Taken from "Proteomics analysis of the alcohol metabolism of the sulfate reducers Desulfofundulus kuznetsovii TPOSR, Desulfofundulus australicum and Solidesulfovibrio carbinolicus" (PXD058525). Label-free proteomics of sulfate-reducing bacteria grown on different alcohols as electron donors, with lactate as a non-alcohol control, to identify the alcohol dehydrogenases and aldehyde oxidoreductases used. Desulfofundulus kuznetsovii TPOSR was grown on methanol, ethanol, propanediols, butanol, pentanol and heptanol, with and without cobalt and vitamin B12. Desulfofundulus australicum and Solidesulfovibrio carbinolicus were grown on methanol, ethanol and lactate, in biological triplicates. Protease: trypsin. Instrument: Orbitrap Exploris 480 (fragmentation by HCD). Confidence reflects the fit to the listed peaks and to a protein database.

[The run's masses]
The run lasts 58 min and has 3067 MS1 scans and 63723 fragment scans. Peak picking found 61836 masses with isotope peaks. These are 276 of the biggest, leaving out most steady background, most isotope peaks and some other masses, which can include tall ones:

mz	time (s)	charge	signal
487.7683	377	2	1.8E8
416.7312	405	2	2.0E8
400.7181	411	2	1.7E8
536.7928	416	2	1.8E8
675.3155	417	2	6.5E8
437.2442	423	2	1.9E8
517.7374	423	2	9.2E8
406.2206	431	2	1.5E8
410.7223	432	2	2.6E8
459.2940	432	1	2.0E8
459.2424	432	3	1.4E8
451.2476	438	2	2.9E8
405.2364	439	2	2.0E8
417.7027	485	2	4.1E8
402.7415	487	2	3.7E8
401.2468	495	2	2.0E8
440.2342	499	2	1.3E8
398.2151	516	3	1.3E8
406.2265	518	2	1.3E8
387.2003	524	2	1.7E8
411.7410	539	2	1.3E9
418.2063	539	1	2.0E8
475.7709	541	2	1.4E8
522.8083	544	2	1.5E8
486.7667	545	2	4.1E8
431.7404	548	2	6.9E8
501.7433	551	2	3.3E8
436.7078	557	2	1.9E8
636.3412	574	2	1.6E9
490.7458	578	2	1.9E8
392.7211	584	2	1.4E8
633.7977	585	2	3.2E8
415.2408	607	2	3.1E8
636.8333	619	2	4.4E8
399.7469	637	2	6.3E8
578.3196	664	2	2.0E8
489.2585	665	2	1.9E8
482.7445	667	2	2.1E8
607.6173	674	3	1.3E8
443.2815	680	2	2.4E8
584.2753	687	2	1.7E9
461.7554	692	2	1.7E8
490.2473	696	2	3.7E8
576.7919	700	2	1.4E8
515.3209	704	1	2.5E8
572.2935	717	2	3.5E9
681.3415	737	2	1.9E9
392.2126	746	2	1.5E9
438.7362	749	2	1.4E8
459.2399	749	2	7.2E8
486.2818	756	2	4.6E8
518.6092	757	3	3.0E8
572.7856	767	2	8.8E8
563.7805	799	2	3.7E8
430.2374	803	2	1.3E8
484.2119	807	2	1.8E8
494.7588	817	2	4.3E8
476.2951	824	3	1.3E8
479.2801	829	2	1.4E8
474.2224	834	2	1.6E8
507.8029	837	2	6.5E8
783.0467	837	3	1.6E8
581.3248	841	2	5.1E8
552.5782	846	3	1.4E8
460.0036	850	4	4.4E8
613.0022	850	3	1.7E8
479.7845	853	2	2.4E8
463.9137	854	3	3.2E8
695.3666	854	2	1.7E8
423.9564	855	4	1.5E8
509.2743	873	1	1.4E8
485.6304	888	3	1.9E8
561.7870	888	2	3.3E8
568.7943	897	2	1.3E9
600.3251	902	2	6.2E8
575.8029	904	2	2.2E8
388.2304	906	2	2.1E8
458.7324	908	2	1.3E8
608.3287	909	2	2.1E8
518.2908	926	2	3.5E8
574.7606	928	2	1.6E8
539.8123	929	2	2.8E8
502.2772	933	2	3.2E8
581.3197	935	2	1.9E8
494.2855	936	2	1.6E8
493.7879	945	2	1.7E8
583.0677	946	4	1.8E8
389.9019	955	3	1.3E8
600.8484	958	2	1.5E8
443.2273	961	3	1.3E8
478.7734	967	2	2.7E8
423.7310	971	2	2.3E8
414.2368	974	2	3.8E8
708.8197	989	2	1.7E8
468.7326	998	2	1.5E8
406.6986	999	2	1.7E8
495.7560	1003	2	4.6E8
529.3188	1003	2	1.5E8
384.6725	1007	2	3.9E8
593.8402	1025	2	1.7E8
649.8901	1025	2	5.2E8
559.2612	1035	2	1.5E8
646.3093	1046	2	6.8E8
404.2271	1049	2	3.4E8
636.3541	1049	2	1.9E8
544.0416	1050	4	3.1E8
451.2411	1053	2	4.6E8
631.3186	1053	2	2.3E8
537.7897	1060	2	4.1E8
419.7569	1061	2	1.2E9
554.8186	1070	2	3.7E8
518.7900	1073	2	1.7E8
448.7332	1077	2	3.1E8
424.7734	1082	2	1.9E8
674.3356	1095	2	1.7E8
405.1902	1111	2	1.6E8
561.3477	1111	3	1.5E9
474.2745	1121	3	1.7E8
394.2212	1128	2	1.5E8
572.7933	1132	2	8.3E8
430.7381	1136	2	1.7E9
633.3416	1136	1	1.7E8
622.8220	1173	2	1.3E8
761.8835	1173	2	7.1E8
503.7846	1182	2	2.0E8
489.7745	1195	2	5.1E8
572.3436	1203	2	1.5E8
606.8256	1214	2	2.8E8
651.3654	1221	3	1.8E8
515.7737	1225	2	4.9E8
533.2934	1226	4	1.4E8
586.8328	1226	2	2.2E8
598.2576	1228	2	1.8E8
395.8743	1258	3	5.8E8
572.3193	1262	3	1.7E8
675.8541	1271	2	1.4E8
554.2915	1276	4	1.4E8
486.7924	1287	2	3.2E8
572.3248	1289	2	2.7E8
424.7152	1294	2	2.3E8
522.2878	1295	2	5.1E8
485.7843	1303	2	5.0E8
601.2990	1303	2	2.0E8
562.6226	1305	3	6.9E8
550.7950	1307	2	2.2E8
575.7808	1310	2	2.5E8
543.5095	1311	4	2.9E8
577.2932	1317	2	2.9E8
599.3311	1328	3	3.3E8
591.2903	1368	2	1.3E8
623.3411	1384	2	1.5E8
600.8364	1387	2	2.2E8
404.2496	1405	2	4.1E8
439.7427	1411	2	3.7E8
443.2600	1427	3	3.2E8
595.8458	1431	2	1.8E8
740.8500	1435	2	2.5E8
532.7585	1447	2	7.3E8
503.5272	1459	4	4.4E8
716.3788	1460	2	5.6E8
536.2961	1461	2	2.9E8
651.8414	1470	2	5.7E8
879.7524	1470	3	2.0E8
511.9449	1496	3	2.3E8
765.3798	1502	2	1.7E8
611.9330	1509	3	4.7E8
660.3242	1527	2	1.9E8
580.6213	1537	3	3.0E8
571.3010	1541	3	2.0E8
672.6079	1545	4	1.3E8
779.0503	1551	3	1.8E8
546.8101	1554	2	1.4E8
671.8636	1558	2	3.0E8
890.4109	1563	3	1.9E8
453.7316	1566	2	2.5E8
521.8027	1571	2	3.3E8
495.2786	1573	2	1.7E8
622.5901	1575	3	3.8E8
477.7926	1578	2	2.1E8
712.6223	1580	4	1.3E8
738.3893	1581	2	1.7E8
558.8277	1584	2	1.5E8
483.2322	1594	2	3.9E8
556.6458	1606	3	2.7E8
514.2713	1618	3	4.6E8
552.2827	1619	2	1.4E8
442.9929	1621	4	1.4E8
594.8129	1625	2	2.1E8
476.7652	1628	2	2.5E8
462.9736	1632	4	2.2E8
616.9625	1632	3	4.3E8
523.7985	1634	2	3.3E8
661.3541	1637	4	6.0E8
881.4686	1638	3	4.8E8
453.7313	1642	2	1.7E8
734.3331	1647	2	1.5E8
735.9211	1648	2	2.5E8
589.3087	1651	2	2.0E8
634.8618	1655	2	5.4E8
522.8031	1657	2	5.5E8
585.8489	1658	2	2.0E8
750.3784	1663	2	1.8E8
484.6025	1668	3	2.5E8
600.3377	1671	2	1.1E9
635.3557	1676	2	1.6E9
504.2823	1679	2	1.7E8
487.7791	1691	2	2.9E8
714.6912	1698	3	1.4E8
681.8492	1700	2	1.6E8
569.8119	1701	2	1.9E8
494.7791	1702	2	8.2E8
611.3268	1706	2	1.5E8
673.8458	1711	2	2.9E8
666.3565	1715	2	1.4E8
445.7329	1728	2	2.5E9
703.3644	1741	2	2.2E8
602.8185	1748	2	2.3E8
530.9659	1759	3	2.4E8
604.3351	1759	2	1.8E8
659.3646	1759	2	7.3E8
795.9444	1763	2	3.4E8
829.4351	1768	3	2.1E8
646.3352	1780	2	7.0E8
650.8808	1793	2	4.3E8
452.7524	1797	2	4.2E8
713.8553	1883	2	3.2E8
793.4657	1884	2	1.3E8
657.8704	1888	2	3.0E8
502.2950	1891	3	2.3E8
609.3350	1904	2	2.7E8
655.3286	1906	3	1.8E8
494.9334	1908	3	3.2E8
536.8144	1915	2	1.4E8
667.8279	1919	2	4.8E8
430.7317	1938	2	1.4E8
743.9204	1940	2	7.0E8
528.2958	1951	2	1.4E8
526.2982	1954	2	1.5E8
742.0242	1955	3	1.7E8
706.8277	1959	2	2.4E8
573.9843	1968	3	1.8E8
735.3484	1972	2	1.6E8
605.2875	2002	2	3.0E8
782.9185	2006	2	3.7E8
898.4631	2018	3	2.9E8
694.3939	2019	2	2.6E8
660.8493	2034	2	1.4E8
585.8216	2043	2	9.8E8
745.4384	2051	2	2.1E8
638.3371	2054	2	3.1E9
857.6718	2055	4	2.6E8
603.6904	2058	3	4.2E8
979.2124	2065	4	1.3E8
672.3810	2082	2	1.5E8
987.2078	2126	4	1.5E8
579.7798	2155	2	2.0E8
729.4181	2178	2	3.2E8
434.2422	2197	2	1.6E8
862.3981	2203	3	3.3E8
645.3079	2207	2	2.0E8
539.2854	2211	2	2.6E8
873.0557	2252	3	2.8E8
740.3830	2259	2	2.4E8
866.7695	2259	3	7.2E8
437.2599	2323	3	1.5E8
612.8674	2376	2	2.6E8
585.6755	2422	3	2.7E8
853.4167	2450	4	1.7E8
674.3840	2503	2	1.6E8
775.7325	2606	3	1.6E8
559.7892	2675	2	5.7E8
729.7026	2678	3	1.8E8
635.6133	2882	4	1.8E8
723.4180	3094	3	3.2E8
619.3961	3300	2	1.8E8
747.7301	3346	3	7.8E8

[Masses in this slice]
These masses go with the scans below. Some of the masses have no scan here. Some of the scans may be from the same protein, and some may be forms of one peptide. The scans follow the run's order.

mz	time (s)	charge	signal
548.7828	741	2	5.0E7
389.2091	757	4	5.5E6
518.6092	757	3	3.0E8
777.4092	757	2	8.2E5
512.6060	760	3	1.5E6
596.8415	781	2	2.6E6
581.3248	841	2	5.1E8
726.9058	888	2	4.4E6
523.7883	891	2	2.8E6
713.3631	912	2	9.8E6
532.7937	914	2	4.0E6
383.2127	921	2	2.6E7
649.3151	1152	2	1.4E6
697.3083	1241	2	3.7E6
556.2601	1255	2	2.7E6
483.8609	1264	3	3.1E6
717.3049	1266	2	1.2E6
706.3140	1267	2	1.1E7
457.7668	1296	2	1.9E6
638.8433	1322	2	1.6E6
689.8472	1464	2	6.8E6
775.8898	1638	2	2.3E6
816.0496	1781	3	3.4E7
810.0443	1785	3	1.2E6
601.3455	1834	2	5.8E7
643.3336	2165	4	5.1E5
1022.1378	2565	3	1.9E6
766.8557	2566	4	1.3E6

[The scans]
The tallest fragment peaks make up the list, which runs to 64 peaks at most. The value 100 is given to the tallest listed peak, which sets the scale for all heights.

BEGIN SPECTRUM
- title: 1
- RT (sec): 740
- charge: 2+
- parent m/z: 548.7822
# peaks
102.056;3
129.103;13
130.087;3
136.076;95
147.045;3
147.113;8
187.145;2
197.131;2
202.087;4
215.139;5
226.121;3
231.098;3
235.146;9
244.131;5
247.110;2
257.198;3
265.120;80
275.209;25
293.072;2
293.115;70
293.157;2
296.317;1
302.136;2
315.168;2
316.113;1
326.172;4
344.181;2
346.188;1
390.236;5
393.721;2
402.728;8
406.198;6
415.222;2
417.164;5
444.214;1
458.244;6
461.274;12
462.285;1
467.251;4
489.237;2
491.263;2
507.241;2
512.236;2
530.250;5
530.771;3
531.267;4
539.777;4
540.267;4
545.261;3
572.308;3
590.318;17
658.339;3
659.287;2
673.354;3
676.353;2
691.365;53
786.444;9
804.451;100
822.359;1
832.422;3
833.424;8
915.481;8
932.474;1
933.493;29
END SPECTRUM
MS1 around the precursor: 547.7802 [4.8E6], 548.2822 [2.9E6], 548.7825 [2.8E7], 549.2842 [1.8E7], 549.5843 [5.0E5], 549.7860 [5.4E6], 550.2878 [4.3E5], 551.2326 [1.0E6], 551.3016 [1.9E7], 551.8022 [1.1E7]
Peak annotations: y1 147.113, y2 275.209, y3 390.236, y4 461.274, y5 590.318, y6 691.365, y6(2+) 346.188, y7 804.451, y7(2+) 402.728, y8 933.493, y8(2+) 467.251, b2 293.115, b3 406.198, b7 822.359, y1-H2O 129.103, y1-NH3 130.087, y2-H2O 257.198, y5-H2O 572.308, y6-H2O 673.354, y7-H2O 786.444, y7-H2O(2+) 393.721, y8-H2O 915.481, y8-H2O(2+) 458.244, b4-H2O 489.237, a2 265.120, precursor-H2O(2+) 539.777, precursor-NH3(2+) 540.267, LT-CO internal 187.145, LT-H2O internal 197.131, LT internal 215.139, TE internal 231.098, DK internal 244.131, TEA internal 302.136, ADK internal 315.168, EAD internal 316.113, ELT-H2O internal 326.172, ELT internal 344.181, LTEA internal 415.222, TEAD internal 417.164, EADK internal 444.214, imm E 102.056, imm Y 136.076
Proposed sequence: YELTEADKK
Match probability: 0.99

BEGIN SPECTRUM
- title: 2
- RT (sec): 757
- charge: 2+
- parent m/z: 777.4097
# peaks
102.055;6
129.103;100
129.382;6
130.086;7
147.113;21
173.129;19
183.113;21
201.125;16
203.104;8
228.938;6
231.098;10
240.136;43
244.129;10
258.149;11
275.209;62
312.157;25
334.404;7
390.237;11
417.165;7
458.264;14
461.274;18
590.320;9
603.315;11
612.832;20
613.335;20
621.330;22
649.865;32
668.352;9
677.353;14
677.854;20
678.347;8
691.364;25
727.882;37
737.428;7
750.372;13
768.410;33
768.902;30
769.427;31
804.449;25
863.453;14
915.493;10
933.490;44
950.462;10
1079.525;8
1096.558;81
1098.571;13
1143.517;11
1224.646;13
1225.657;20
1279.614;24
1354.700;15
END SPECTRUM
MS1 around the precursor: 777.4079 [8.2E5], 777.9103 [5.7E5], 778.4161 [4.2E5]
Relative to scan 1, the neutral mass is about 457.26 Da heavier. The peaks in common include that scan's y1, y2, y3, y4, y5, y6, y7 and y8. Moved by the same mass: scan 1's b2 to 750.372 (b6 here), b3 to 863.453 (b7 here), b7 to 1279.614 (b11 here).
Peak annotations: y1 147.113, y2 275.209, y3 390.237, y4 461.274, y5 590.320, y6 691.364, y7 804.449, y8 933.490, y9 1096.558, y10 1224.646, y10(2+) 612.832, y11(2+) 677.353, y12(2+) 727.882, b2 201.125, b4 458.264, b5 621.330, b6 750.372, b7 863.453, b11 1279.614, y1-H2O 129.103, y1-NH3 130.086, y8-H2O 915.493, y9-NH3 1079.525, y11-H2O(2+) 668.352, b2-H2O 183.113, b3-H2O 312.157, b5-H2O 603.315, a2 173.129, precursor-H2O(2+) 768.410, precursor-NH3(2+) 768.902, TE-CO internal 203.104, TE internal 231.098, EK-H2O internal 240.136, DK internal 244.129, EK internal 258.149, TEAD internal 417.165, imm E 102.055, y10(2+) 13C 613.335, y11(2+) 13C 677.854
Proposed sequence: VTEKYELTEADKK
Match probability: 0.99

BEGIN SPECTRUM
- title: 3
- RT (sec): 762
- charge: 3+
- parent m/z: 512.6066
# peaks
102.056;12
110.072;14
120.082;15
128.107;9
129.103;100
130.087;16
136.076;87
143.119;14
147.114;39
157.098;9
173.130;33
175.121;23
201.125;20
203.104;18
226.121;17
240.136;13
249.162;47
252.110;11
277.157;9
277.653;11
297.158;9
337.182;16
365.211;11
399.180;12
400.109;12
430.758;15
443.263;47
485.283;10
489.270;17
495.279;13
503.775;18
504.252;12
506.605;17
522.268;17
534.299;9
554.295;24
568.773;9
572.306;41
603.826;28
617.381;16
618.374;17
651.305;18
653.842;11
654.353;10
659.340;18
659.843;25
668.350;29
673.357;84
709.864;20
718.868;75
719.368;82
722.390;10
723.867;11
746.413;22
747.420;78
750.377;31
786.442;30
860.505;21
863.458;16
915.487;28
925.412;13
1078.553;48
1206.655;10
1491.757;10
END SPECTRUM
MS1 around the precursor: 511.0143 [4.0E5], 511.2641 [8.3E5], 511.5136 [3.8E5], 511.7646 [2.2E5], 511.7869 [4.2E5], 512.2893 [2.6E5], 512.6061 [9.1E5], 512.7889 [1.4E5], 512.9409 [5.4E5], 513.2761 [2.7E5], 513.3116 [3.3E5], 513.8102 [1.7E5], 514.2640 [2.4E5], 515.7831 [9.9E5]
Compared with scan 2, this peptide measures about 18.01 Da lighter. Shared peaks include scan 2's b2, b6, b7 and y1. Shifted by that mass: scan 2's y4 to 443.263, y5 to 572.306, y6 to 673.357, y7 to 786.442, y8 to 915.487.
Peak annotations: y1 147.114, y4 443.263, y5 572.306, y6 673.357, y6(2+) 337.182, y7 786.442, y8 915.487, y9 1078.553, y10 1206.655, y10(2+) 603.826, y11(2+) 668.350, y12(2+) 718.868, b2 201.125, b6 750.377, b7 863.458, y1-H2O 129.103, y1-NH3 130.087, y5-H2O 554.295, y5-H2O(2+) 277.653, y11-H2O(2+) 659.340, y11-NH3(2+) 659.843, y12-H2O(2+) 709.864, a2 173.130, precursor-H2O(3+) 506.605, D(-h2o)K internal 226.121, AD(-h2o)K internal 297.158, KYEL internal 534.299, imm E 102.056, imm Y 136.076, y12(2+) 13C 719.368
Proposed sequence: VTEKYELTEAD(-h2o)KK
Match probability: 0.85

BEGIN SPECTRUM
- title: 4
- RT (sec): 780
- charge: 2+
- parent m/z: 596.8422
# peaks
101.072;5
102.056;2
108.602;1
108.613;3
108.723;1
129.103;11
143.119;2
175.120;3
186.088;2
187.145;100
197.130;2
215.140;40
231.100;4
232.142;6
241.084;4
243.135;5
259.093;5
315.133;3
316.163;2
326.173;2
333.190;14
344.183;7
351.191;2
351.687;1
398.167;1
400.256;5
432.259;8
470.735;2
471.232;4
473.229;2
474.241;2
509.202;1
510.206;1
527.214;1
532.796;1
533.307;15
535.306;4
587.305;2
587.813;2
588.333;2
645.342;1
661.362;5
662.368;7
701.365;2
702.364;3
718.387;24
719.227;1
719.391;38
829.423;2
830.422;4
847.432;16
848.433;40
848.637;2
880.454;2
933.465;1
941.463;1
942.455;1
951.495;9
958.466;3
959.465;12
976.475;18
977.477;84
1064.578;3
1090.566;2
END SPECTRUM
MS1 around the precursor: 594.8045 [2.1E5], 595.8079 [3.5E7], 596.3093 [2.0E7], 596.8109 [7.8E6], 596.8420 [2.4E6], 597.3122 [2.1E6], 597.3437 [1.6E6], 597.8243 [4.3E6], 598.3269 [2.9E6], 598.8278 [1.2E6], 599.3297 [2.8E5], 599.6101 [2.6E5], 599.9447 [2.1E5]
Peak annotations: y4 400.256, y8 880.454, y9 951.495, y10 1064.578, y10(2+) 532.796, y1-H2O 129.103, precursor-NH3(2+) 588.333
Proposed sequence: KIALDDHPGVK
Match probability: 0.40

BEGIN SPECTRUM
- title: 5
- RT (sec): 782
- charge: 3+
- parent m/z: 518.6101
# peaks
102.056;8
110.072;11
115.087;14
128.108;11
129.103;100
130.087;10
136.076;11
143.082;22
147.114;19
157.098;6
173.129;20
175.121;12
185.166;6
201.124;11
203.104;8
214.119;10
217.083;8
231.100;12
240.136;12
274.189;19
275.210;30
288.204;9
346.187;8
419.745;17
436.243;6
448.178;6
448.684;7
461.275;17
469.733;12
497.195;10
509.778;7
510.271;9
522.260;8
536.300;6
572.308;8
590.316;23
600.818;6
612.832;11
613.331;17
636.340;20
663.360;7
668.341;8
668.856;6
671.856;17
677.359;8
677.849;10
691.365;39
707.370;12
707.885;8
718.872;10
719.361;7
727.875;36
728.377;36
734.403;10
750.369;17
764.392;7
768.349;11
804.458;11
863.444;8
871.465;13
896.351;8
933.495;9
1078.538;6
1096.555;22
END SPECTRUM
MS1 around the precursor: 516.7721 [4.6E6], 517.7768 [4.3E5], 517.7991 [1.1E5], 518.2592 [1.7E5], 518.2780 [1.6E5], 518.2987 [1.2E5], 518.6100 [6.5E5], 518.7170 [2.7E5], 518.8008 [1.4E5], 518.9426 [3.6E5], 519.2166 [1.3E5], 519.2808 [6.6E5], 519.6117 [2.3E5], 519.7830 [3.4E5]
The same neutral mass as scan 2, in a different charge state and at about the same time. The peaks in common include that scan's y5, y6, y7, y8, y9, y10(2+), y11(2+) and y12(2+).
Peak annotations: y1 147.114, y2 275.210, y4 461.275, y5 590.316, y6 691.365, y6(2+) 346.187, y7 804.458, y8 933.495, y9 1096.555, y10(2+) 612.832, y11(2+) 677.359, y12(2+) 727.875, b2 201.124, b6 750.369, b7 863.444, y1-H2O 129.103, y1-NH3 130.087, y5-H2O 572.308, y9-H2O 1078.538, y11-H2O(2+) 668.341, y12-H2O(2+) 718.872, y12-NH3(2+) 719.361, a2 173.129, TEKY internal 522.260, imm E 102.056, imm Y 136.076, y10(2+) 13C 613.331, y12(2+) 13C 728.377
Proposed sequence: VTEKYELTEADKK
Match probability: 0.99

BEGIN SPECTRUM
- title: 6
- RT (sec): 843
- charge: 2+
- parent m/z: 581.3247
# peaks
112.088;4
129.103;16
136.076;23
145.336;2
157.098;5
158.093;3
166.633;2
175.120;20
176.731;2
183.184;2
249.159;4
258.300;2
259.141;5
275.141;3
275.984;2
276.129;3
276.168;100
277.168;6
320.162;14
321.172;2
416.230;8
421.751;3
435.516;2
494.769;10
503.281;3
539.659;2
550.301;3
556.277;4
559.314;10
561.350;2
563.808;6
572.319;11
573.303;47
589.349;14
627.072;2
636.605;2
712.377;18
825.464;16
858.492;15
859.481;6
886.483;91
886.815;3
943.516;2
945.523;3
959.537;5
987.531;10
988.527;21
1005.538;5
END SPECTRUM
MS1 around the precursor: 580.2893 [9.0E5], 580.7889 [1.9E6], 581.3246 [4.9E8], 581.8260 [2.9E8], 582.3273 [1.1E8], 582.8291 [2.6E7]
Peak annotations: y1 175.120, y2 276.168, y5 573.303, y7(2+) 421.751, y8(2+) 503.281, b2 157.098, b3 320.162, b5 589.349, b8 886.483, b9 987.531, y1-NH3 158.093, y2-NH3 259.141, y5-NH3 556.277, y6-NH3 712.377, y7-NH3 825.464, y8-NH3 988.527, y8-NH3(2+) 494.769, a2 129.103, a5 561.350, a8 858.492, a9 959.537, precursor-H2O(2+) 572.319, imm R-NH3 112.088, imm Y 136.076
Proposed sequence: GVYLRPAETR
Match probability: 0.99

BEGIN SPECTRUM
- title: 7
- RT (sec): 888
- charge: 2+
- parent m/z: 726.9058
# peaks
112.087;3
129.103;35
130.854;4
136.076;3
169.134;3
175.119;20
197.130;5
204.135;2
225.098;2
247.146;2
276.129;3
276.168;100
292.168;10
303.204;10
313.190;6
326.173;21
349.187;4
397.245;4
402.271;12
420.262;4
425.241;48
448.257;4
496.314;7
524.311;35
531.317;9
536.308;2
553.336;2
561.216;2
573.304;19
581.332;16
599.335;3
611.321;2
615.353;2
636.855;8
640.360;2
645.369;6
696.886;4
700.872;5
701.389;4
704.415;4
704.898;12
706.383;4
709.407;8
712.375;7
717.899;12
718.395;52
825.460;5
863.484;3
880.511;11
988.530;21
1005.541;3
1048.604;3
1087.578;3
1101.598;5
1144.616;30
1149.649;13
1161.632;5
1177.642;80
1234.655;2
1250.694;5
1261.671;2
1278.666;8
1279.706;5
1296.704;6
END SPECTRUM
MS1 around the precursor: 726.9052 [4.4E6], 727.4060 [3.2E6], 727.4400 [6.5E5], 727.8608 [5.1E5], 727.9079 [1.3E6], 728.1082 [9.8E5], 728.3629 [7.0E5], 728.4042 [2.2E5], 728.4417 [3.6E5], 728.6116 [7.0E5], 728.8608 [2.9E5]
Against scan 6, this peptide measures about 291.16 Da heavier. Recurring here: scan 6's y1, y2 and y5. Shifted by that mass: that scan's b2 to 448.257 (b4 here), b3 to 611.321 (b5 here), b5 to 880.511 (b7 here), b8 to 1177.642 (b10 here), b9 to 1278.666 (b11 here).
Peak annotations: y1 175.119, y2 276.168, y5 573.304, y8 1005.541, y10 1161.632, y10(2+) 581.332, y11(2+) 645.369, b2 292.168, b3 349.187, b4 448.257, b5 611.321, b7 880.511, b9 1048.604, b10 1177.642, b11 1278.666, y6-NH3 712.375, y7-NH3 825.460, y8-NH3 988.530, y9-NH3 1087.578, y10-NH3 1144.616, y11-NH3(2+) 636.855, b6-H2O 706.383, b7-NH3 863.484, b11-NH3 1261.671, a4 420.262, a10 1149.649, a11 1250.694, precursor-H2O(2+) 717.899, precursor-NH3(2+) 718.395, imm R-NH3 112.087, imm Y 136.076
Proposed sequence: YKGVYLRPAETR
Match probability: 0.99

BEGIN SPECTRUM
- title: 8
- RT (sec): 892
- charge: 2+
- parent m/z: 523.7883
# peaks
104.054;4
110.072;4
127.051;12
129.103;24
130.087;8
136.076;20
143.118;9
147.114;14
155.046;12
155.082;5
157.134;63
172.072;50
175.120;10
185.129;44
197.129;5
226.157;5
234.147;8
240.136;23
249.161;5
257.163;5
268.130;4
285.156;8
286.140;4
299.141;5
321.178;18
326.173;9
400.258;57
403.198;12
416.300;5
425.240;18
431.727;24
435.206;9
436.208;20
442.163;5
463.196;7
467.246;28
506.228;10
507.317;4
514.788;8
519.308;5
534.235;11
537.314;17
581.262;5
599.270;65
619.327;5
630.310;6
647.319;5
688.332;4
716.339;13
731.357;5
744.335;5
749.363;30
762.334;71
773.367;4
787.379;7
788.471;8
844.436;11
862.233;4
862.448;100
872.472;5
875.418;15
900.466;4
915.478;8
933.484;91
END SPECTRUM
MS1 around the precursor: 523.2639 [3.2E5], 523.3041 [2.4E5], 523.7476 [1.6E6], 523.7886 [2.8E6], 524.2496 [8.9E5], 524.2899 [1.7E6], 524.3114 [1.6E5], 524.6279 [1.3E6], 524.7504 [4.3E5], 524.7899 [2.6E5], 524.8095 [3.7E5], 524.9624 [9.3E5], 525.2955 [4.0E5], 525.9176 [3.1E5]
Peak annotations: y1 147.114, y4 400.258, y5 537.314, y7 749.363, y8 862.448, y8(2+) 431.727, y9 933.484, y9(2+) 467.246, b2 185.129, b6 647.319, b9 900.466, y1-H2O 129.103, y1-NH3 130.087, y7-H2O 731.357, y8-H2O 844.436, y9-H2O 915.478, a2 157.134, a6 619.327, a9 872.472, precursor-H2O(2+) 514.788, PG internal 155.082, LD(-h2o)DH internal 463.196, imm H 110.072
Proposed sequence: IALD(-h2o)DHPGVK
Match probability: 0.45
Next best: IALDD(-h2o)HPGVK, probability 0.45
Localization is not certain.

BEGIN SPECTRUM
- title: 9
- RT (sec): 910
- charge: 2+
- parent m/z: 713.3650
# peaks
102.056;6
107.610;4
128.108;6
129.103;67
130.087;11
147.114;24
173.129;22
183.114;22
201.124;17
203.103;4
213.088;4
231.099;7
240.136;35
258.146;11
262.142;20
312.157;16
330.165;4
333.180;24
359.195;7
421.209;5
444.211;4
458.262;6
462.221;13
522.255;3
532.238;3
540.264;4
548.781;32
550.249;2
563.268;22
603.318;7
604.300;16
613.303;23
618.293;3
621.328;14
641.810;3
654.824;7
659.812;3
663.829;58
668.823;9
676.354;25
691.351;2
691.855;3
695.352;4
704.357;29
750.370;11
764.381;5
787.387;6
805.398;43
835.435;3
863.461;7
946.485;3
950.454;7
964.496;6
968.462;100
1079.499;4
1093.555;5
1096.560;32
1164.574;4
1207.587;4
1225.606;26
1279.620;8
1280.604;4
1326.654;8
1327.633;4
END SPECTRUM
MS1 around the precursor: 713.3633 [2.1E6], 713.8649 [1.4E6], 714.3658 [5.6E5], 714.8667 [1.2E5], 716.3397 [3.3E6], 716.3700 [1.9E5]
Relative to scan 2, the neutral mass is about 128.09 Da lighter. The peaks in common include that scan's b2, b4, b5, b6, b7, b11 and y1. Shifted by that mass: scan 2's y3 to 262.142 (y2 here), y4 to 333.180 (y3 here), y5 to 462.221 (y4 here), y6 to 563.268 (y5 here), y7 to 676.354 (y6 here).
Peak annotations: y1 147.114, y2 262.142, y3 333.180, y4 462.221, y5 563.268, y6 676.354, y7 805.398, y8 968.462, y9 1096.560, y9(2+) 548.781, y10 1225.606, y10(2+) 613.303, y11 1326.654, y11(2+) 663.829, b2 201.124, b3 330.165, b4 458.262, b5 621.328, b6 750.370, b7 863.461, b8 964.496, b9 1093.555, b10 1164.574, b11 1279.620, y1-H2O 129.103, y1-NH3 130.087, y4-H2O 444.211, y7-H2O 787.387, y8-H2O 950.454, y9-NH3(2+) 540.264, y10-H2O 1207.587, y11-H2O(2+) 654.824, b2-H2O 183.114, b3-H2O 312.157, b5-H2O 603.318, b5-NH3 604.300, b8-H2O 946.485, a2 173.129, precursor-H2O(2+) 704.357, TE-CO internal 203.103, TE-H2O internal 213.088, TE internal 231.099, EK-H2O internal 240.136, EK internal 258.146, TEK internal 359.195, EKY internal 421.209, TEKY internal 522.255, imm E 102.056
Proposed sequence: VTEKYELTEADK
Match probability: 0.99

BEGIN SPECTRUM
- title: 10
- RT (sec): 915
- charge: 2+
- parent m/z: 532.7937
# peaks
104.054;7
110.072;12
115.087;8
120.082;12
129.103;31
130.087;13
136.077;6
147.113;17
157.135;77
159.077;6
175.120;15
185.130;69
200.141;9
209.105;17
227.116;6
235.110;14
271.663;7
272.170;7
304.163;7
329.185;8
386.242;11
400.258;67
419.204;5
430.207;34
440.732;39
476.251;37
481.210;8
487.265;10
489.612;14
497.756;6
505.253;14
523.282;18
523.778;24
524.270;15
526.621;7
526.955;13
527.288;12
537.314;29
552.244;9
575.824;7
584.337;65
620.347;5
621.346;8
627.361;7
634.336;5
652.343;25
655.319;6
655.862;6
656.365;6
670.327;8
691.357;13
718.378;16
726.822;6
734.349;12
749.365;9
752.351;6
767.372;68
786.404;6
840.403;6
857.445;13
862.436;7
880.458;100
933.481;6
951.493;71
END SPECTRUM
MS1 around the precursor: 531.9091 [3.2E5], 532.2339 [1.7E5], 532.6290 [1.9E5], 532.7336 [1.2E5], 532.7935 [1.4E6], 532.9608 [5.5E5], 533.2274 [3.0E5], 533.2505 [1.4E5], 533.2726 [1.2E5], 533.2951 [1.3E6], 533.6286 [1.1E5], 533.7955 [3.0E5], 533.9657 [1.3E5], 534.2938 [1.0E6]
Peak annotations: y1 147.113, y4 400.258, y5 537.314, y6 652.343, y7 767.372, y8 880.458, y8(2+) 440.732, y9 951.493, y9(2+) 476.251, b2 185.130, y1-H2O 129.103, y1-NH3 130.087, y6-H2O 634.336, y7-H2O 749.365, y9-H2O 933.481, a2 157.135, LDDH internal 481.210, imm H 110.072
Proposed sequence: IALDDHPGVK
Match probability: 0.99

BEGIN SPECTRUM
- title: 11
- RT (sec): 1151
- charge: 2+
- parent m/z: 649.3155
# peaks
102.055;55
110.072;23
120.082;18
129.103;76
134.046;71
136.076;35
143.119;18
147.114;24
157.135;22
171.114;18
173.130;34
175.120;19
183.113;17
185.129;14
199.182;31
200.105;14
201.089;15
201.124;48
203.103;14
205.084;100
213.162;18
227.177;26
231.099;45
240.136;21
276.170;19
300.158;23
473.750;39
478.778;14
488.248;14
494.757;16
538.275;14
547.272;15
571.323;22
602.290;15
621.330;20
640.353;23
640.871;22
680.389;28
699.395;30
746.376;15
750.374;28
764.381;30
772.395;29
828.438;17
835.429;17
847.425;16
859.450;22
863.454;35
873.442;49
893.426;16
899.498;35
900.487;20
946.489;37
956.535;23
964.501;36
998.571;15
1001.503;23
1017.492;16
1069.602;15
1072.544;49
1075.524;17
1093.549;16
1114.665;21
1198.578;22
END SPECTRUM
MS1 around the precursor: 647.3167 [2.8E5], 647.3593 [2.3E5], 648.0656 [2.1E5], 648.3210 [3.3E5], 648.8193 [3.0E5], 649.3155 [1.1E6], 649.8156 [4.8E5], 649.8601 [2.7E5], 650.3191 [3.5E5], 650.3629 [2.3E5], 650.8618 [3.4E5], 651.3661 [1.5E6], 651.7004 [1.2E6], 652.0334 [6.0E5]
Against scan 9, this peptide measures about 128.10 Da lighter. Shared peaks include that scan's b2, b5, b6, b7, b8 and b9. Shifted by that mass: scan 9's y2 to 134.046 (y1 here), y3 to 205.084 (y2 here).
Peak annotations: y1 134.046, y2 205.084, b2 201.124, b5 621.330, b6 750.374, b7 863.454, b8 964.501, b9 1093.549, b9(2+) 547.272, b2-H2O 183.113, b8-H2O 946.489, b8-H2O(2+) 473.750, b9-H2O 1075.524, b9-H2O(2+) 538.275, a2 173.130, imm E 102.055, imm Y 136.076
Proposed sequence: VTEKYELTEAD
Match probability: 0.99

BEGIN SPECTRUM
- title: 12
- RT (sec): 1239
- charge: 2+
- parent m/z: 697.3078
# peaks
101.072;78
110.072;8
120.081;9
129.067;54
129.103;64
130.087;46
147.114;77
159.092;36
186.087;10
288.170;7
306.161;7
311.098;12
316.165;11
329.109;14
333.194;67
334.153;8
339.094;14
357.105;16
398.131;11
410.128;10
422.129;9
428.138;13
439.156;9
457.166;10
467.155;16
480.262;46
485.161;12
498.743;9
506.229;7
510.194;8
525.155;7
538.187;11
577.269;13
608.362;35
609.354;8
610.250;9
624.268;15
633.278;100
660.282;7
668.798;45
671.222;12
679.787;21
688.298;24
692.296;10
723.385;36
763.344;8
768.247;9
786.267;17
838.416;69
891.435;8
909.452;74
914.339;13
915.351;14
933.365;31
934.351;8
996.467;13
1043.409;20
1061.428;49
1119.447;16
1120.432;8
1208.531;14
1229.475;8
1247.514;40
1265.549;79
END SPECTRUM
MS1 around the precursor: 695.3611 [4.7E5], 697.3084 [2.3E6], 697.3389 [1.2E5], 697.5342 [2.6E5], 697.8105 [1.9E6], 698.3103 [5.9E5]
Peak annotations: y1 147.114, y2 333.194, y3 480.262, y4 608.362, y5 723.385, y6 838.416, y7 909.452, y8 996.467, y8(2+) 498.743, y10 1208.531, y11 1265.549, y11(2+) 633.278, y12(2+) 668.798, b2 129.067, b3 186.087, b5 398.131, b6 485.161, b8 671.222, b9 786.267, b10 914.339, b11 1061.428, b12 1247.514, y1-H2O 129.103, y1-NH3 130.087, y2-NH3 316.165, y7-H2O 891.435, y11-H2O(2+) 624.268, y12-NH3(2+) 660.282, b6-H2O 467.155, b7-H2O 538.187, b9-H2O 768.247, b11-H2O 1043.409, b12-H2O 1229.475, a2 101.072, precursor-H2O(2+) 688.298, GDD(-h2o)S internal 357.105, DDKF internal 506.229, imm F 120.081, imm W 159.092
Proposed sequence: GAGDD(-h2o)SADDKFWK
Match probability: 0.45
Next best: GAGD(-h2o)DSADDKFWK, probability 0.40
Localization is not certain.

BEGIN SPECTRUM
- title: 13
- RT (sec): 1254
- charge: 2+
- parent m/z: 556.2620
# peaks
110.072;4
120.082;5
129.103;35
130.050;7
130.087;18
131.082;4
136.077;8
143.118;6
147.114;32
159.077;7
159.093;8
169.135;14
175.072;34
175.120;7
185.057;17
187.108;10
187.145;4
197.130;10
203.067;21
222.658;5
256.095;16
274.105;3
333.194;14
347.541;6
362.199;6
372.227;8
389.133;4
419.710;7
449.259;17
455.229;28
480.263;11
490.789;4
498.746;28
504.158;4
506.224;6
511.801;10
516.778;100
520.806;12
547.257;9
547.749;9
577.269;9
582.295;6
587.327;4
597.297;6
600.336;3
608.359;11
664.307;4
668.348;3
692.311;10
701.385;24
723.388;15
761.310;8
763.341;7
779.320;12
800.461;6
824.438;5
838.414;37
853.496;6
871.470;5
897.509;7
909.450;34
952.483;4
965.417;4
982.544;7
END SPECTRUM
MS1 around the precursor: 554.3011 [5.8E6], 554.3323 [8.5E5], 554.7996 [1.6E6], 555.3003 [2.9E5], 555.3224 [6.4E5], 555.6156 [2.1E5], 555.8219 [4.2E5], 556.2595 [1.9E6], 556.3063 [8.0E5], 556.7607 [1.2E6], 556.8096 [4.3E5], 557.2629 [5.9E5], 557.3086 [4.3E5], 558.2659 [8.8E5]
Peak annotations: y1 147.114, y2 333.194, y3 480.263, y4 608.359, y5 723.388, y5(2+) 362.199, y6 838.414, y6(2+) 419.710, y7 909.450, y7(2+) 455.229, y8(2+) 498.746, b2 203.067, b3 274.105, b4 389.133, b5 504.158, b7 779.320, y1-H2O 129.103, y1-NH3 130.087, b2-H2O 185.057, b3-H2O 256.095, b7-H2O 761.310, a2 175.072, precursor-H2O(2+) 547.257, precursor-NH3(2+) 547.749, SA-CO internal 131.082, SA internal 159.077, DDKF internal 506.224, imm F 120.082, imm W 159.093
Proposed sequence: DSADDKFWK
Match probability: 0.99

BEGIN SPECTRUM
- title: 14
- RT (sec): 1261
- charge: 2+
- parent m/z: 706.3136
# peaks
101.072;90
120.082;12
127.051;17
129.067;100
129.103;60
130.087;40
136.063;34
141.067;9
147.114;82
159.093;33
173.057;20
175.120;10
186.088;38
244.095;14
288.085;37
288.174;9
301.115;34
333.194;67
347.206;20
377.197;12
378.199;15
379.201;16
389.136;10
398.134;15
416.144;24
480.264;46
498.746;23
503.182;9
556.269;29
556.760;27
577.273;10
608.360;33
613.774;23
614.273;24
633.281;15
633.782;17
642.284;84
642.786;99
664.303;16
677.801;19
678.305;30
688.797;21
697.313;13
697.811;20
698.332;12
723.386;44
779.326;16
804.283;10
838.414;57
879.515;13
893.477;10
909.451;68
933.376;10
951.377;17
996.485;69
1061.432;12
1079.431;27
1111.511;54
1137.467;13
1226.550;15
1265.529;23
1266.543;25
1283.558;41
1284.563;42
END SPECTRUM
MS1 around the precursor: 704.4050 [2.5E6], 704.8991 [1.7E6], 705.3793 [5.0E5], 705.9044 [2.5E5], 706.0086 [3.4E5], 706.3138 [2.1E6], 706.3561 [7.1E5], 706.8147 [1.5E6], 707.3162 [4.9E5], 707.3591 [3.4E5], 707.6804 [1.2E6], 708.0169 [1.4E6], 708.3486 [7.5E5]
Relative to scan 13, the neutral mass is about 300.10 Da heavier. Recurring here: that scan's y1, y2, y3, y4, y5, y6, y7 and y8(2+). Shifted by that mass: that scan's b2 to 503.182 (b6 here), b7 to 1079.431 (b11 here).
Peak annotations: y1 147.114, y2 333.194, y3 480.264, y4 608.360, y5 723.386, y6 838.414, y7 909.451, y8 996.485, y8(2+) 498.746, y9 1111.511, y10 1226.550, y10(2+) 613.774, y11 1283.558, y11(2+) 642.284, y12(2+) 677.801, b2 129.067, b3 186.088, b4 301.115, b5 416.144, b6 503.182, b11 1079.431, y1-H2O 129.103, y1-NH3 130.087, y11-NH3 1266.543, y11-H2O(2+) 633.281, b5-H2O 398.134, b11-H2O 1061.432, a2 101.072, precursor-H2O(2+) 697.313, GD internal 173.057, AGD internal 244.095, GDD internal 288.085, imm F 120.082, imm W 159.093, y10(2+) 13C 614.273, y11-H2O(2+) 13C 633.782, y11(2+) 13C 642.786, y12(2+) 13C 678.305, precursor-H2O(2+) 13C 697.811, y11 13C 1284.563
Proposed sequence: GAGDDSADDKFWK
Match probability: 0.99

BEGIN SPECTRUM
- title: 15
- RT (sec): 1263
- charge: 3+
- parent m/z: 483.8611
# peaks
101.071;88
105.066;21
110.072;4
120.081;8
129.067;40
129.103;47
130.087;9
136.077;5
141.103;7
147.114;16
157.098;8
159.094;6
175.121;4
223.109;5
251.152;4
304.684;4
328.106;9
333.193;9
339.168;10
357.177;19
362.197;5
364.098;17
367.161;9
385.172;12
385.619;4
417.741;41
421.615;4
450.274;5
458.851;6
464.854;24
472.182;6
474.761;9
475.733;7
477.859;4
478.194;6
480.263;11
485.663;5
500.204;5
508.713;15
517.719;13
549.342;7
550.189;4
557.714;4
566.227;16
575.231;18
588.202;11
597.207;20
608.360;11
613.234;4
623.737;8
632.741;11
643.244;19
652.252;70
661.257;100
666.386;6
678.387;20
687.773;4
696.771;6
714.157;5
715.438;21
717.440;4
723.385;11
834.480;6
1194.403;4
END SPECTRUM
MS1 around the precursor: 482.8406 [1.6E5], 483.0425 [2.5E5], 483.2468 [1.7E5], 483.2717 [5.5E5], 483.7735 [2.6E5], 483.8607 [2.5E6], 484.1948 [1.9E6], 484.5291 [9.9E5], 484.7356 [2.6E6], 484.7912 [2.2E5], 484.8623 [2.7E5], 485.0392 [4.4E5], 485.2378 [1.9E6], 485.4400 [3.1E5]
Compared with scan 14, this peptide measures about 37.95 Da heavier. Shared peaks include scan 14's b2, y1, y2, y3, y4 and y5. Shifted by that mass, divided by the ion's charge: scan 14's y8(2+) to 517.719, y10(2+) to 632.741, y11(2+) to 661.257, y12(2+) to 696.771.
Peak annotations: y1 147.114, y2 333.193, y3 480.263, y4 608.360, y4(2+) 304.684, y5 723.385, y5(2+) 362.197, y8(2+) 517.719, y9(2+) 575.231, y10(2+) 632.741, y11(2+) 661.257, y12(2+) 696.771, y12(3+) 464.854, b2 129.067, b10(2+) 485.663, y1-H2O 129.103, y1-NH3 130.087, y8-H2O(2+) 508.713, y9-H2O(2+) 566.227, y10-H2O(2+) 623.737, y11-H2O(2+) 652.252, y12-H2O(2+) 687.773, b11-H2O(2+) 550.189, a2 101.071, precursor-H2O(3+) 477.859, imm F 120.081, imm W 159.094, precursor-H2O(3+) 13C 478.194
Proposed sequence: GAGDDSADDKFWK, carrying a calcium ion in place of two protons (+37.947 Da) at an undetermined site
Match probability: 0.90

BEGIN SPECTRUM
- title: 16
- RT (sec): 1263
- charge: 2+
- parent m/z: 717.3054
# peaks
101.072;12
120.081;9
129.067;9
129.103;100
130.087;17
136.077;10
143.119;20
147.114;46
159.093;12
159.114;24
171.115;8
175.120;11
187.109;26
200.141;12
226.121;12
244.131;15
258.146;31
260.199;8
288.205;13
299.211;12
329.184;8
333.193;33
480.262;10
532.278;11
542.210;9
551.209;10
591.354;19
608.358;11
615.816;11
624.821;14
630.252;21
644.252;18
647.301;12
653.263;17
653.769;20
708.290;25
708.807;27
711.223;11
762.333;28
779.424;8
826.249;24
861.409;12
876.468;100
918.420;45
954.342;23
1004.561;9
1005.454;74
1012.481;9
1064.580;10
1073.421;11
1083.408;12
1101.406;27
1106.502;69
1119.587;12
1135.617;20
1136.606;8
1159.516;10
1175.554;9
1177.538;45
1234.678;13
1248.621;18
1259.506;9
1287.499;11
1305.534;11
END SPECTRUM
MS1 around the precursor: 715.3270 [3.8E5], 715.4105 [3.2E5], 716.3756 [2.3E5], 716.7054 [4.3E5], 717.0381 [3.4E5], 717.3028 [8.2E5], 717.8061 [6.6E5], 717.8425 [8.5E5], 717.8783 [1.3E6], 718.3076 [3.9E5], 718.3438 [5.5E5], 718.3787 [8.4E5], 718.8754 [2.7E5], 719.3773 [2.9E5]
Compared with scan 14, the neutral mass is about 21.98 Da heavier. The peaks in common include that scan's b2, y1, y2, y3 and y4. Shifted by that mass, divided by the ion's charge: scan 14's b11 to 1101.406, y11 to 1305.534, y11(2+) to 653.263.
Peak annotations: y1 147.114, y2 333.193, y3 480.262, y4 608.358, y11 1305.534, y11(2+) 653.263, b2 129.067, b8 711.223, b9 826.249, b10 954.342, b11 1101.406, b11(2+) 551.209, b12 1287.499, b12(2+) 644.252, y1-H2O 129.103, y1-NH3 130.087, b11-H2O 1083.408, b11-H2O(2+) 542.210, a2 101.072, a11 1073.421, a12 1259.506, precursor-H2O(2+) 708.290, imm F 120.081, imm W 159.093, y11(2+) 13C 653.769
Proposed sequence: GAGDDSADDKFWK with a sodium ion in place of a proton (+21.982 Da) (unlocalised)
Match probability: 0.90

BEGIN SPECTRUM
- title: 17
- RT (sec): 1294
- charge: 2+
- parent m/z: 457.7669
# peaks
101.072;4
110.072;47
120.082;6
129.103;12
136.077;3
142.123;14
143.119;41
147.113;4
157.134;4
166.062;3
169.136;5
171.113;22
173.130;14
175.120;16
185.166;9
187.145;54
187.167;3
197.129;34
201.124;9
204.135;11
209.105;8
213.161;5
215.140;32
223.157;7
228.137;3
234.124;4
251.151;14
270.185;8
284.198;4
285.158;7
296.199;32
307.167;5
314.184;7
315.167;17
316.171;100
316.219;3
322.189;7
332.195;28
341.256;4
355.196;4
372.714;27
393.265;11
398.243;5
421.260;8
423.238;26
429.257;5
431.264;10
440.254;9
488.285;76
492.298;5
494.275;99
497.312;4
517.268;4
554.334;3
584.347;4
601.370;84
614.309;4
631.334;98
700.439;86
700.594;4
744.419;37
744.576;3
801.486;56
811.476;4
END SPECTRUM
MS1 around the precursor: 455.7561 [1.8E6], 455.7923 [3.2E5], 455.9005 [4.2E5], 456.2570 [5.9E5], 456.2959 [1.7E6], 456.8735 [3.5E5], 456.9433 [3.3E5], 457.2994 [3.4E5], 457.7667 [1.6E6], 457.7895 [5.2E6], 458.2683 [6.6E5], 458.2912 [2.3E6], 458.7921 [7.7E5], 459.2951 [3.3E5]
Peak annotations: y1 175.120, y2 322.189, y3 423.238, y4 494.275, y5 631.334, y5(2+) 316.171, y6 744.419, y6(2+) 372.714, y7(2+) 429.257, b2 171.113, b3 284.198, b4 421.260, b5 492.298, y5-NH3 614.309, y5-H2O(2+) 307.167, a2 143.119, a4 393.265, HA internal 209.105, LH-CO internal 223.157, LH internal 251.151, imm H 110.072, imm F 120.082
Proposed sequence: GLLHATFR
Match probability: 0.99

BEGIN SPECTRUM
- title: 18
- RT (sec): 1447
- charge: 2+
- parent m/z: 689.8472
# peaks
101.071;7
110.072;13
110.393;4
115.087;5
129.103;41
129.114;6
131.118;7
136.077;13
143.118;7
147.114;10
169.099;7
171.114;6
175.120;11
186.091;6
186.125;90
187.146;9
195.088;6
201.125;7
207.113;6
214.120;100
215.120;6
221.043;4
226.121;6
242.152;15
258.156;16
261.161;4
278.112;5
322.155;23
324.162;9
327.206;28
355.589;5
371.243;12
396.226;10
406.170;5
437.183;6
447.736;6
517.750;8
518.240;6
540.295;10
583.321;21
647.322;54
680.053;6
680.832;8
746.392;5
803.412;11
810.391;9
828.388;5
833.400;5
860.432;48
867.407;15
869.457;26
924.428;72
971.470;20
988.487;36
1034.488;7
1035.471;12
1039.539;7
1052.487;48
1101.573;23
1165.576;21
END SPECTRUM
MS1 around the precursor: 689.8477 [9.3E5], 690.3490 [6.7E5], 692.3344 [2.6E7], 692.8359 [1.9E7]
Peak annotations: y1 175.120, y2 322.155, y3 437.183, y5 647.322, y6 810.391, y7 867.407, y8 924.428, y9 1052.487, y10 1165.576, b2 214.120, b3 327.206, y2-CH4SO 258.156, y5-CH4SO 583.321, y6-CH4SO 746.392, y7-CH4SO 803.412, y8-CH4SO 860.432, y9-CH4SO 988.487, y9-H2O 1034.488, y9-NH3 1035.471, y9-NH3(2+) 518.240, y10-CH4SO 1101.573, a2 186.125, IQ internal 242.152, GGY internal 278.112, imm Q 101.071, imm R 129.114, imm Y 136.077, b2 13C 215.120
Proposed sequence: NVIQGGYPLDM(ox)R
Match probability: 0.99

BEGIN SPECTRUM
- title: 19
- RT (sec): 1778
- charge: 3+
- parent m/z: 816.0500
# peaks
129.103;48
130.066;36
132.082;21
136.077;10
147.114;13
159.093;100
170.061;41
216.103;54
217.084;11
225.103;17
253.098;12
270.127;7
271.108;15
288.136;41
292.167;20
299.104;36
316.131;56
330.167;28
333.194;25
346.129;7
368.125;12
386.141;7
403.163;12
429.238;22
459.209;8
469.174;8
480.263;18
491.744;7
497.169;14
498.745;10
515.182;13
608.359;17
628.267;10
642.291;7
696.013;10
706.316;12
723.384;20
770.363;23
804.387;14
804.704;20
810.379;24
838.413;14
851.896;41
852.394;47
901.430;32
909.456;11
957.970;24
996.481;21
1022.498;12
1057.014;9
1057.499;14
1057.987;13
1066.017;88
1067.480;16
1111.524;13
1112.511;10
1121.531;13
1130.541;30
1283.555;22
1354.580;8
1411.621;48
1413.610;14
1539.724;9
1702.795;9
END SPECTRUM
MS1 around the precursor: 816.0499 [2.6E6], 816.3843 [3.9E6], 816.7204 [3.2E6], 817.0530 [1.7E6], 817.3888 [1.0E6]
Relative to scan 14, the neutral mass is about 1034.52 Da heavier. Recurring here: that scan's y5, y6, y7, y8, y8(2+), y9, y11 and y11(2+).
Peak annotations: y1 147.114, y2 333.194, y3 480.263, y4 608.359, y5 723.384, y6 838.413, y7 909.456, y8 996.481, y8(2+) 498.745, y9 1111.524, y11 1283.555, y11(2+) 642.291, y13 1411.621, y13(2+) 706.316, y14 1539.724, y14(2+) 770.363, y15 1702.795, y15(2+) 851.896, y16(2+) 901.430, y17(2+) 957.970, y18(2+) 1022.498, y19(2+) 1066.017, y20(2+) 1130.541, b2 316.131, b3 403.163, y1-H2O 129.103, y19-H2O(2+) 1057.014, y19-NH3(2+) 1057.499, y20-H2O(2+) 1121.531, a2 288.136, precursor-NH3(3+) 810.379, ES internal 217.084, YK internal 292.167, SEL internal 330.167, ESE internal 346.129, SELV internal 429.238, ESEL internal 459.209, imm Y 136.077, imm W 159.093, y15(2+) 13C 852.394
Proposed sequence: WESELVYKGAGDDSADDKFWK
Match probability: 0.99

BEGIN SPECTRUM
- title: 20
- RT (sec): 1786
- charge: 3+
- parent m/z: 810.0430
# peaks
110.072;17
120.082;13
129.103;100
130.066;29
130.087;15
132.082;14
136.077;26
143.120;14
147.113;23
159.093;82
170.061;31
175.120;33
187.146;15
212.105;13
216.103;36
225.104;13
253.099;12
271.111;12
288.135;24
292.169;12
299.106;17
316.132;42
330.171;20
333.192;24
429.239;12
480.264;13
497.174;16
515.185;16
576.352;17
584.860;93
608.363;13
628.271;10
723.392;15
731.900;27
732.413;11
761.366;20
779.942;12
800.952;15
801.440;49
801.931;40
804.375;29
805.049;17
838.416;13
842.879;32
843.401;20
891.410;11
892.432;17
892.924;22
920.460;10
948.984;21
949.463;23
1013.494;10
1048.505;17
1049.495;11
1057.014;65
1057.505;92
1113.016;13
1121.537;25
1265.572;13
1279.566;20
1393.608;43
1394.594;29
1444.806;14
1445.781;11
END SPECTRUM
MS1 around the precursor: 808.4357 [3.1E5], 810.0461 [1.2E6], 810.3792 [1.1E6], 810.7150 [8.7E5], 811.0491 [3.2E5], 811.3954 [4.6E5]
Peak annotations: y1 147.113, y2 333.192, y3 480.264, y4 608.363, y5 723.392, y6 838.416, y11 1265.572, y13 1393.608, y14(2+) 761.366, y15(2+) 842.879, y16(2+) 892.432, y17(2+) 948.984, y18(2+) 1013.494, y19(2+) 1057.014, y20(2+) 1121.537, b2 316.132, y1-H2O 129.103, y1-NH3 130.087, y19-NH3(2+) 1048.505, y20-NH3(2+) 1113.016, a2 288.135, precursor-NH3(3+) 804.375, SEL internal 330.171, SELV internal 429.239, imm F 120.082, imm Y 136.077, imm W 159.093
Proposed sequence: WESELVYKGAGD(-h2o)DSADDKFWK
Match probability: 0.30
Next best: WESELVYKGAGDD(-h2o)SADDKFWK, probability 0.30; WESELVYKGAGDDS(-h2o)ADDKFWK, probability 0.25
Localization is not certain.

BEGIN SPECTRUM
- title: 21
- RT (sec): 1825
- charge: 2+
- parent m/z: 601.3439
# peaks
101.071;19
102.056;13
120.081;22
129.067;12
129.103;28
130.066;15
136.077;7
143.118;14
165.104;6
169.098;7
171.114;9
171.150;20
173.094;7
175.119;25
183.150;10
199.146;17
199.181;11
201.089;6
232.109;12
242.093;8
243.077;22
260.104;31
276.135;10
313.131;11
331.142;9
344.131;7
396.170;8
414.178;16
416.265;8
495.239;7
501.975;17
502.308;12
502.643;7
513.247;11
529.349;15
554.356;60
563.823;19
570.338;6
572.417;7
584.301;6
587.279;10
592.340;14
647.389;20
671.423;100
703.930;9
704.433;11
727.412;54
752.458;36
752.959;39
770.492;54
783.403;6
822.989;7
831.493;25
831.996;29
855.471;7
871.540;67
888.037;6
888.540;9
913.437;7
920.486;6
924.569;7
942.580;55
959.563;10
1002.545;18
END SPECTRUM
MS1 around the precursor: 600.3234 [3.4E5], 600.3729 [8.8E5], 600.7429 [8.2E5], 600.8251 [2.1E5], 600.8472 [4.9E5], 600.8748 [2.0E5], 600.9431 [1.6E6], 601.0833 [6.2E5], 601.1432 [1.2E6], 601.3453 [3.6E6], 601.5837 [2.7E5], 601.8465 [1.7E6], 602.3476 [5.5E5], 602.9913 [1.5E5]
Peak annotations: y1 175.119, y3 416.265, y4 529.349, y6 671.423, y7 770.492, y8 871.540, y9 942.580, b2 260.104, b3 331.142, y9-H2O 924.569, y10-H2O(2+) 563.823, b2-H2O 242.093, b3-H2O 313.131, b4-H2O 414.178, b5-H2O 513.247, a2 232.109, precursor-H2O(2+) 592.340, imm Q 101.071
Proposed sequence: GW(ox)ATVAALQLR
Match probability: 0.75

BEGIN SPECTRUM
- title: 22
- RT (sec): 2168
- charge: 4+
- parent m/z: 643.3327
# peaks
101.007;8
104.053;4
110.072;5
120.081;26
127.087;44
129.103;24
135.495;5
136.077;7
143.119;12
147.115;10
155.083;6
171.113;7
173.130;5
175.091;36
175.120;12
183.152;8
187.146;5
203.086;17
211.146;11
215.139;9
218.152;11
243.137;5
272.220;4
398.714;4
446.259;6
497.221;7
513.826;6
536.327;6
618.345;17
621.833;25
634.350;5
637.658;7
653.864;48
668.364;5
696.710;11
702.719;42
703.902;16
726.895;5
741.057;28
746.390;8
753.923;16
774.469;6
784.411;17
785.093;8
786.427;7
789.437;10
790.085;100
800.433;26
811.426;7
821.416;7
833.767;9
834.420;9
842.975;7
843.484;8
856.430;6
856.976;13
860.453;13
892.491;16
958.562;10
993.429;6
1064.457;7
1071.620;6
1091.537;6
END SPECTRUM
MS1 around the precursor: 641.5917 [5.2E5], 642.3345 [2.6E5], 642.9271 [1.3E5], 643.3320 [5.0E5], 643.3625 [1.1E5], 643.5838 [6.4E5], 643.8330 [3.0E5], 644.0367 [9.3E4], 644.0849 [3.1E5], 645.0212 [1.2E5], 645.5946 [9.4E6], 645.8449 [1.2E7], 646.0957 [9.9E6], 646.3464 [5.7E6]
Peak annotations: y1 175.120, y10(2+) 618.345, y11(2+) 653.864, y13(2+) 753.923, y14(2+) 789.437, y18(3+) 702.719, y19(3+) 741.057, y20(3+) 790.085, y21(3+) 833.767, b2 203.086, b8 993.429, b8(2+) 497.221, b9 1064.457, a2 175.091, VA-CO internal 143.119, VA internal 171.113, imm M 104.053, imm H 110.072, imm F 120.081
Proposed sequence: AMFDERGWATVAALQLRNPMHR
Match probability: 0.90

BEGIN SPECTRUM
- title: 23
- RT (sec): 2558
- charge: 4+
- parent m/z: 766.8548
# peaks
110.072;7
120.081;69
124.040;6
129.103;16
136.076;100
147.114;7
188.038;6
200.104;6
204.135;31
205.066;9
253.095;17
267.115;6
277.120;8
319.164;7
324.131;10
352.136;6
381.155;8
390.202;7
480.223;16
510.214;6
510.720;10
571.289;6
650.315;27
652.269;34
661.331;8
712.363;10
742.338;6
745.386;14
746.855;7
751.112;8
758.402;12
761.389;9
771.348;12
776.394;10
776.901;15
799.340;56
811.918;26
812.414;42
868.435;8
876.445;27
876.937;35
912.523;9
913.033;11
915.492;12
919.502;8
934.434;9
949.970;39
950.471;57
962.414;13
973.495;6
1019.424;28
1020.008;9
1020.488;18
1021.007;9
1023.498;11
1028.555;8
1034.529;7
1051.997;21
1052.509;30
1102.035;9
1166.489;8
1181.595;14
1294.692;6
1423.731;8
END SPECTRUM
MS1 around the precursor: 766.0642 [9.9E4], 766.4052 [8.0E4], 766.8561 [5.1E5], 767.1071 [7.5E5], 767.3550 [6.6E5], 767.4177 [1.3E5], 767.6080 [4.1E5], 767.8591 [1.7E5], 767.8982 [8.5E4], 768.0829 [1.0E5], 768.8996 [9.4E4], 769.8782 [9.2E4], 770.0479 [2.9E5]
Peak annotations: y1 147.114, y2 204.135, y3 319.164, y4 390.202, y6 650.315, y8 919.502, y9 1034.529, y10 1181.595, y11 1294.692, y12 1423.731, y12(2+) 712.363, y13(2+) 776.394, y14(2+) 811.918, y15(2+) 876.445, y16(2+) 949.970, y17(2+) 1023.498, y18(2+) 1051.997, b2 253.095, b3 324.131, b4 381.155, b5 480.223, b7 652.269, b8 799.340, b9 962.414, b10 1019.424, b10(2+) 510.214, y1-H2O 129.103, y7-H2O 745.386, a8 771.348, AQ internal 200.104, GM(ox) internal 205.066, FE internal 277.120, GM(ox)F internal 352.136, imm H 110.072, imm F 120.081, imm Y 136.076, y13(2+) 13C 776.901, y14(2+) 13C 812.414, y16(2+) 13C 950.471
Proposed sequence: DHAGVGDFYGM(ox)FEAQEIFDRIPYADGK
Match probability: 0.99

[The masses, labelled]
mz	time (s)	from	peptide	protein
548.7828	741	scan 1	YELTEADKK	sat
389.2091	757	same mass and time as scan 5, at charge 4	VTEKYELTEADKK	sat
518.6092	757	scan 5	VTEKYELTEADKK	sat
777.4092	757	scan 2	VTEKYELTEADKK	sat
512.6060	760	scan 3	VTEKYELTEAD(-h2o)KK	sat
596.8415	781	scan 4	KIALDDHPGVK (only a guess)	sat, if the peptide is right
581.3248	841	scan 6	GVYLRPAETR	sat
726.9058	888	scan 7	YKGVYLRPAETR	sat
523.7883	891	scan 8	IALD(-h2o)DHPGVK (site uncertain)	sat
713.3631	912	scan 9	VTEKYELTEADK	sat
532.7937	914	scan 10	IALDDHPGVK	sat
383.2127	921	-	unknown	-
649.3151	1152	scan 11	VTEKYELTEAD	sat
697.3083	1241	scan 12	GAGDD(-h2o)SADDKFWK (site uncertain)	sat
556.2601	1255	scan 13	DSADDKFWK	sat
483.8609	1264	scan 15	GAGDDSADDKFWK with a calcium ion in place of two protons (+37.947 Da); the site is not settled	sat
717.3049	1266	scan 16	GAGDDSADDKFWK + a sodium ion in place of a proton (+21.982 Da) (site open)	sat
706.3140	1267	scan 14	GAGDDSADDKFWK	sat
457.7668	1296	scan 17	GLLHATFR	sat
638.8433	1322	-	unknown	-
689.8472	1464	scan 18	NVIQGGYPLDM(ox)R	sat
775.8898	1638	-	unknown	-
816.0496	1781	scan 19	WESELVYKGAGDDSADDKFWK	sat
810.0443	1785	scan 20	WESELVYKGAGD(-h2o)DSADDKFWK (site uncertain)	sat
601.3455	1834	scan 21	GW(ox)ATVAALQLR (uncertain)	sat, if the peptide is right
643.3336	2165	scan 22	AMFDERGWATVAALQLRNPMHR	sat
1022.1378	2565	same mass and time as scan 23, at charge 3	DHAGVGDFYGM(ox)FEAQEIFDRIPYADGK	sat
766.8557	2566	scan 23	DHAGVGDFYGM(ox)FEAQEIFDRIPYADGK	sat

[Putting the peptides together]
- Scans 1, 2, 3, 5, 6, 7, 8, 9, 10, 11, 12, 13, 14, 15, 16, 17, 18, 19, 20, 22 and 23: 14 peptides of sulfate adenylyltransferase (sat, A0A4P6HMC6, Solidesulfovibrio carbinolicus). These scans cover residues 117-160, 186-219, 270-281, 288-295 and 308-334 of its 430 residues. Scans 4 and 21 may belong here too.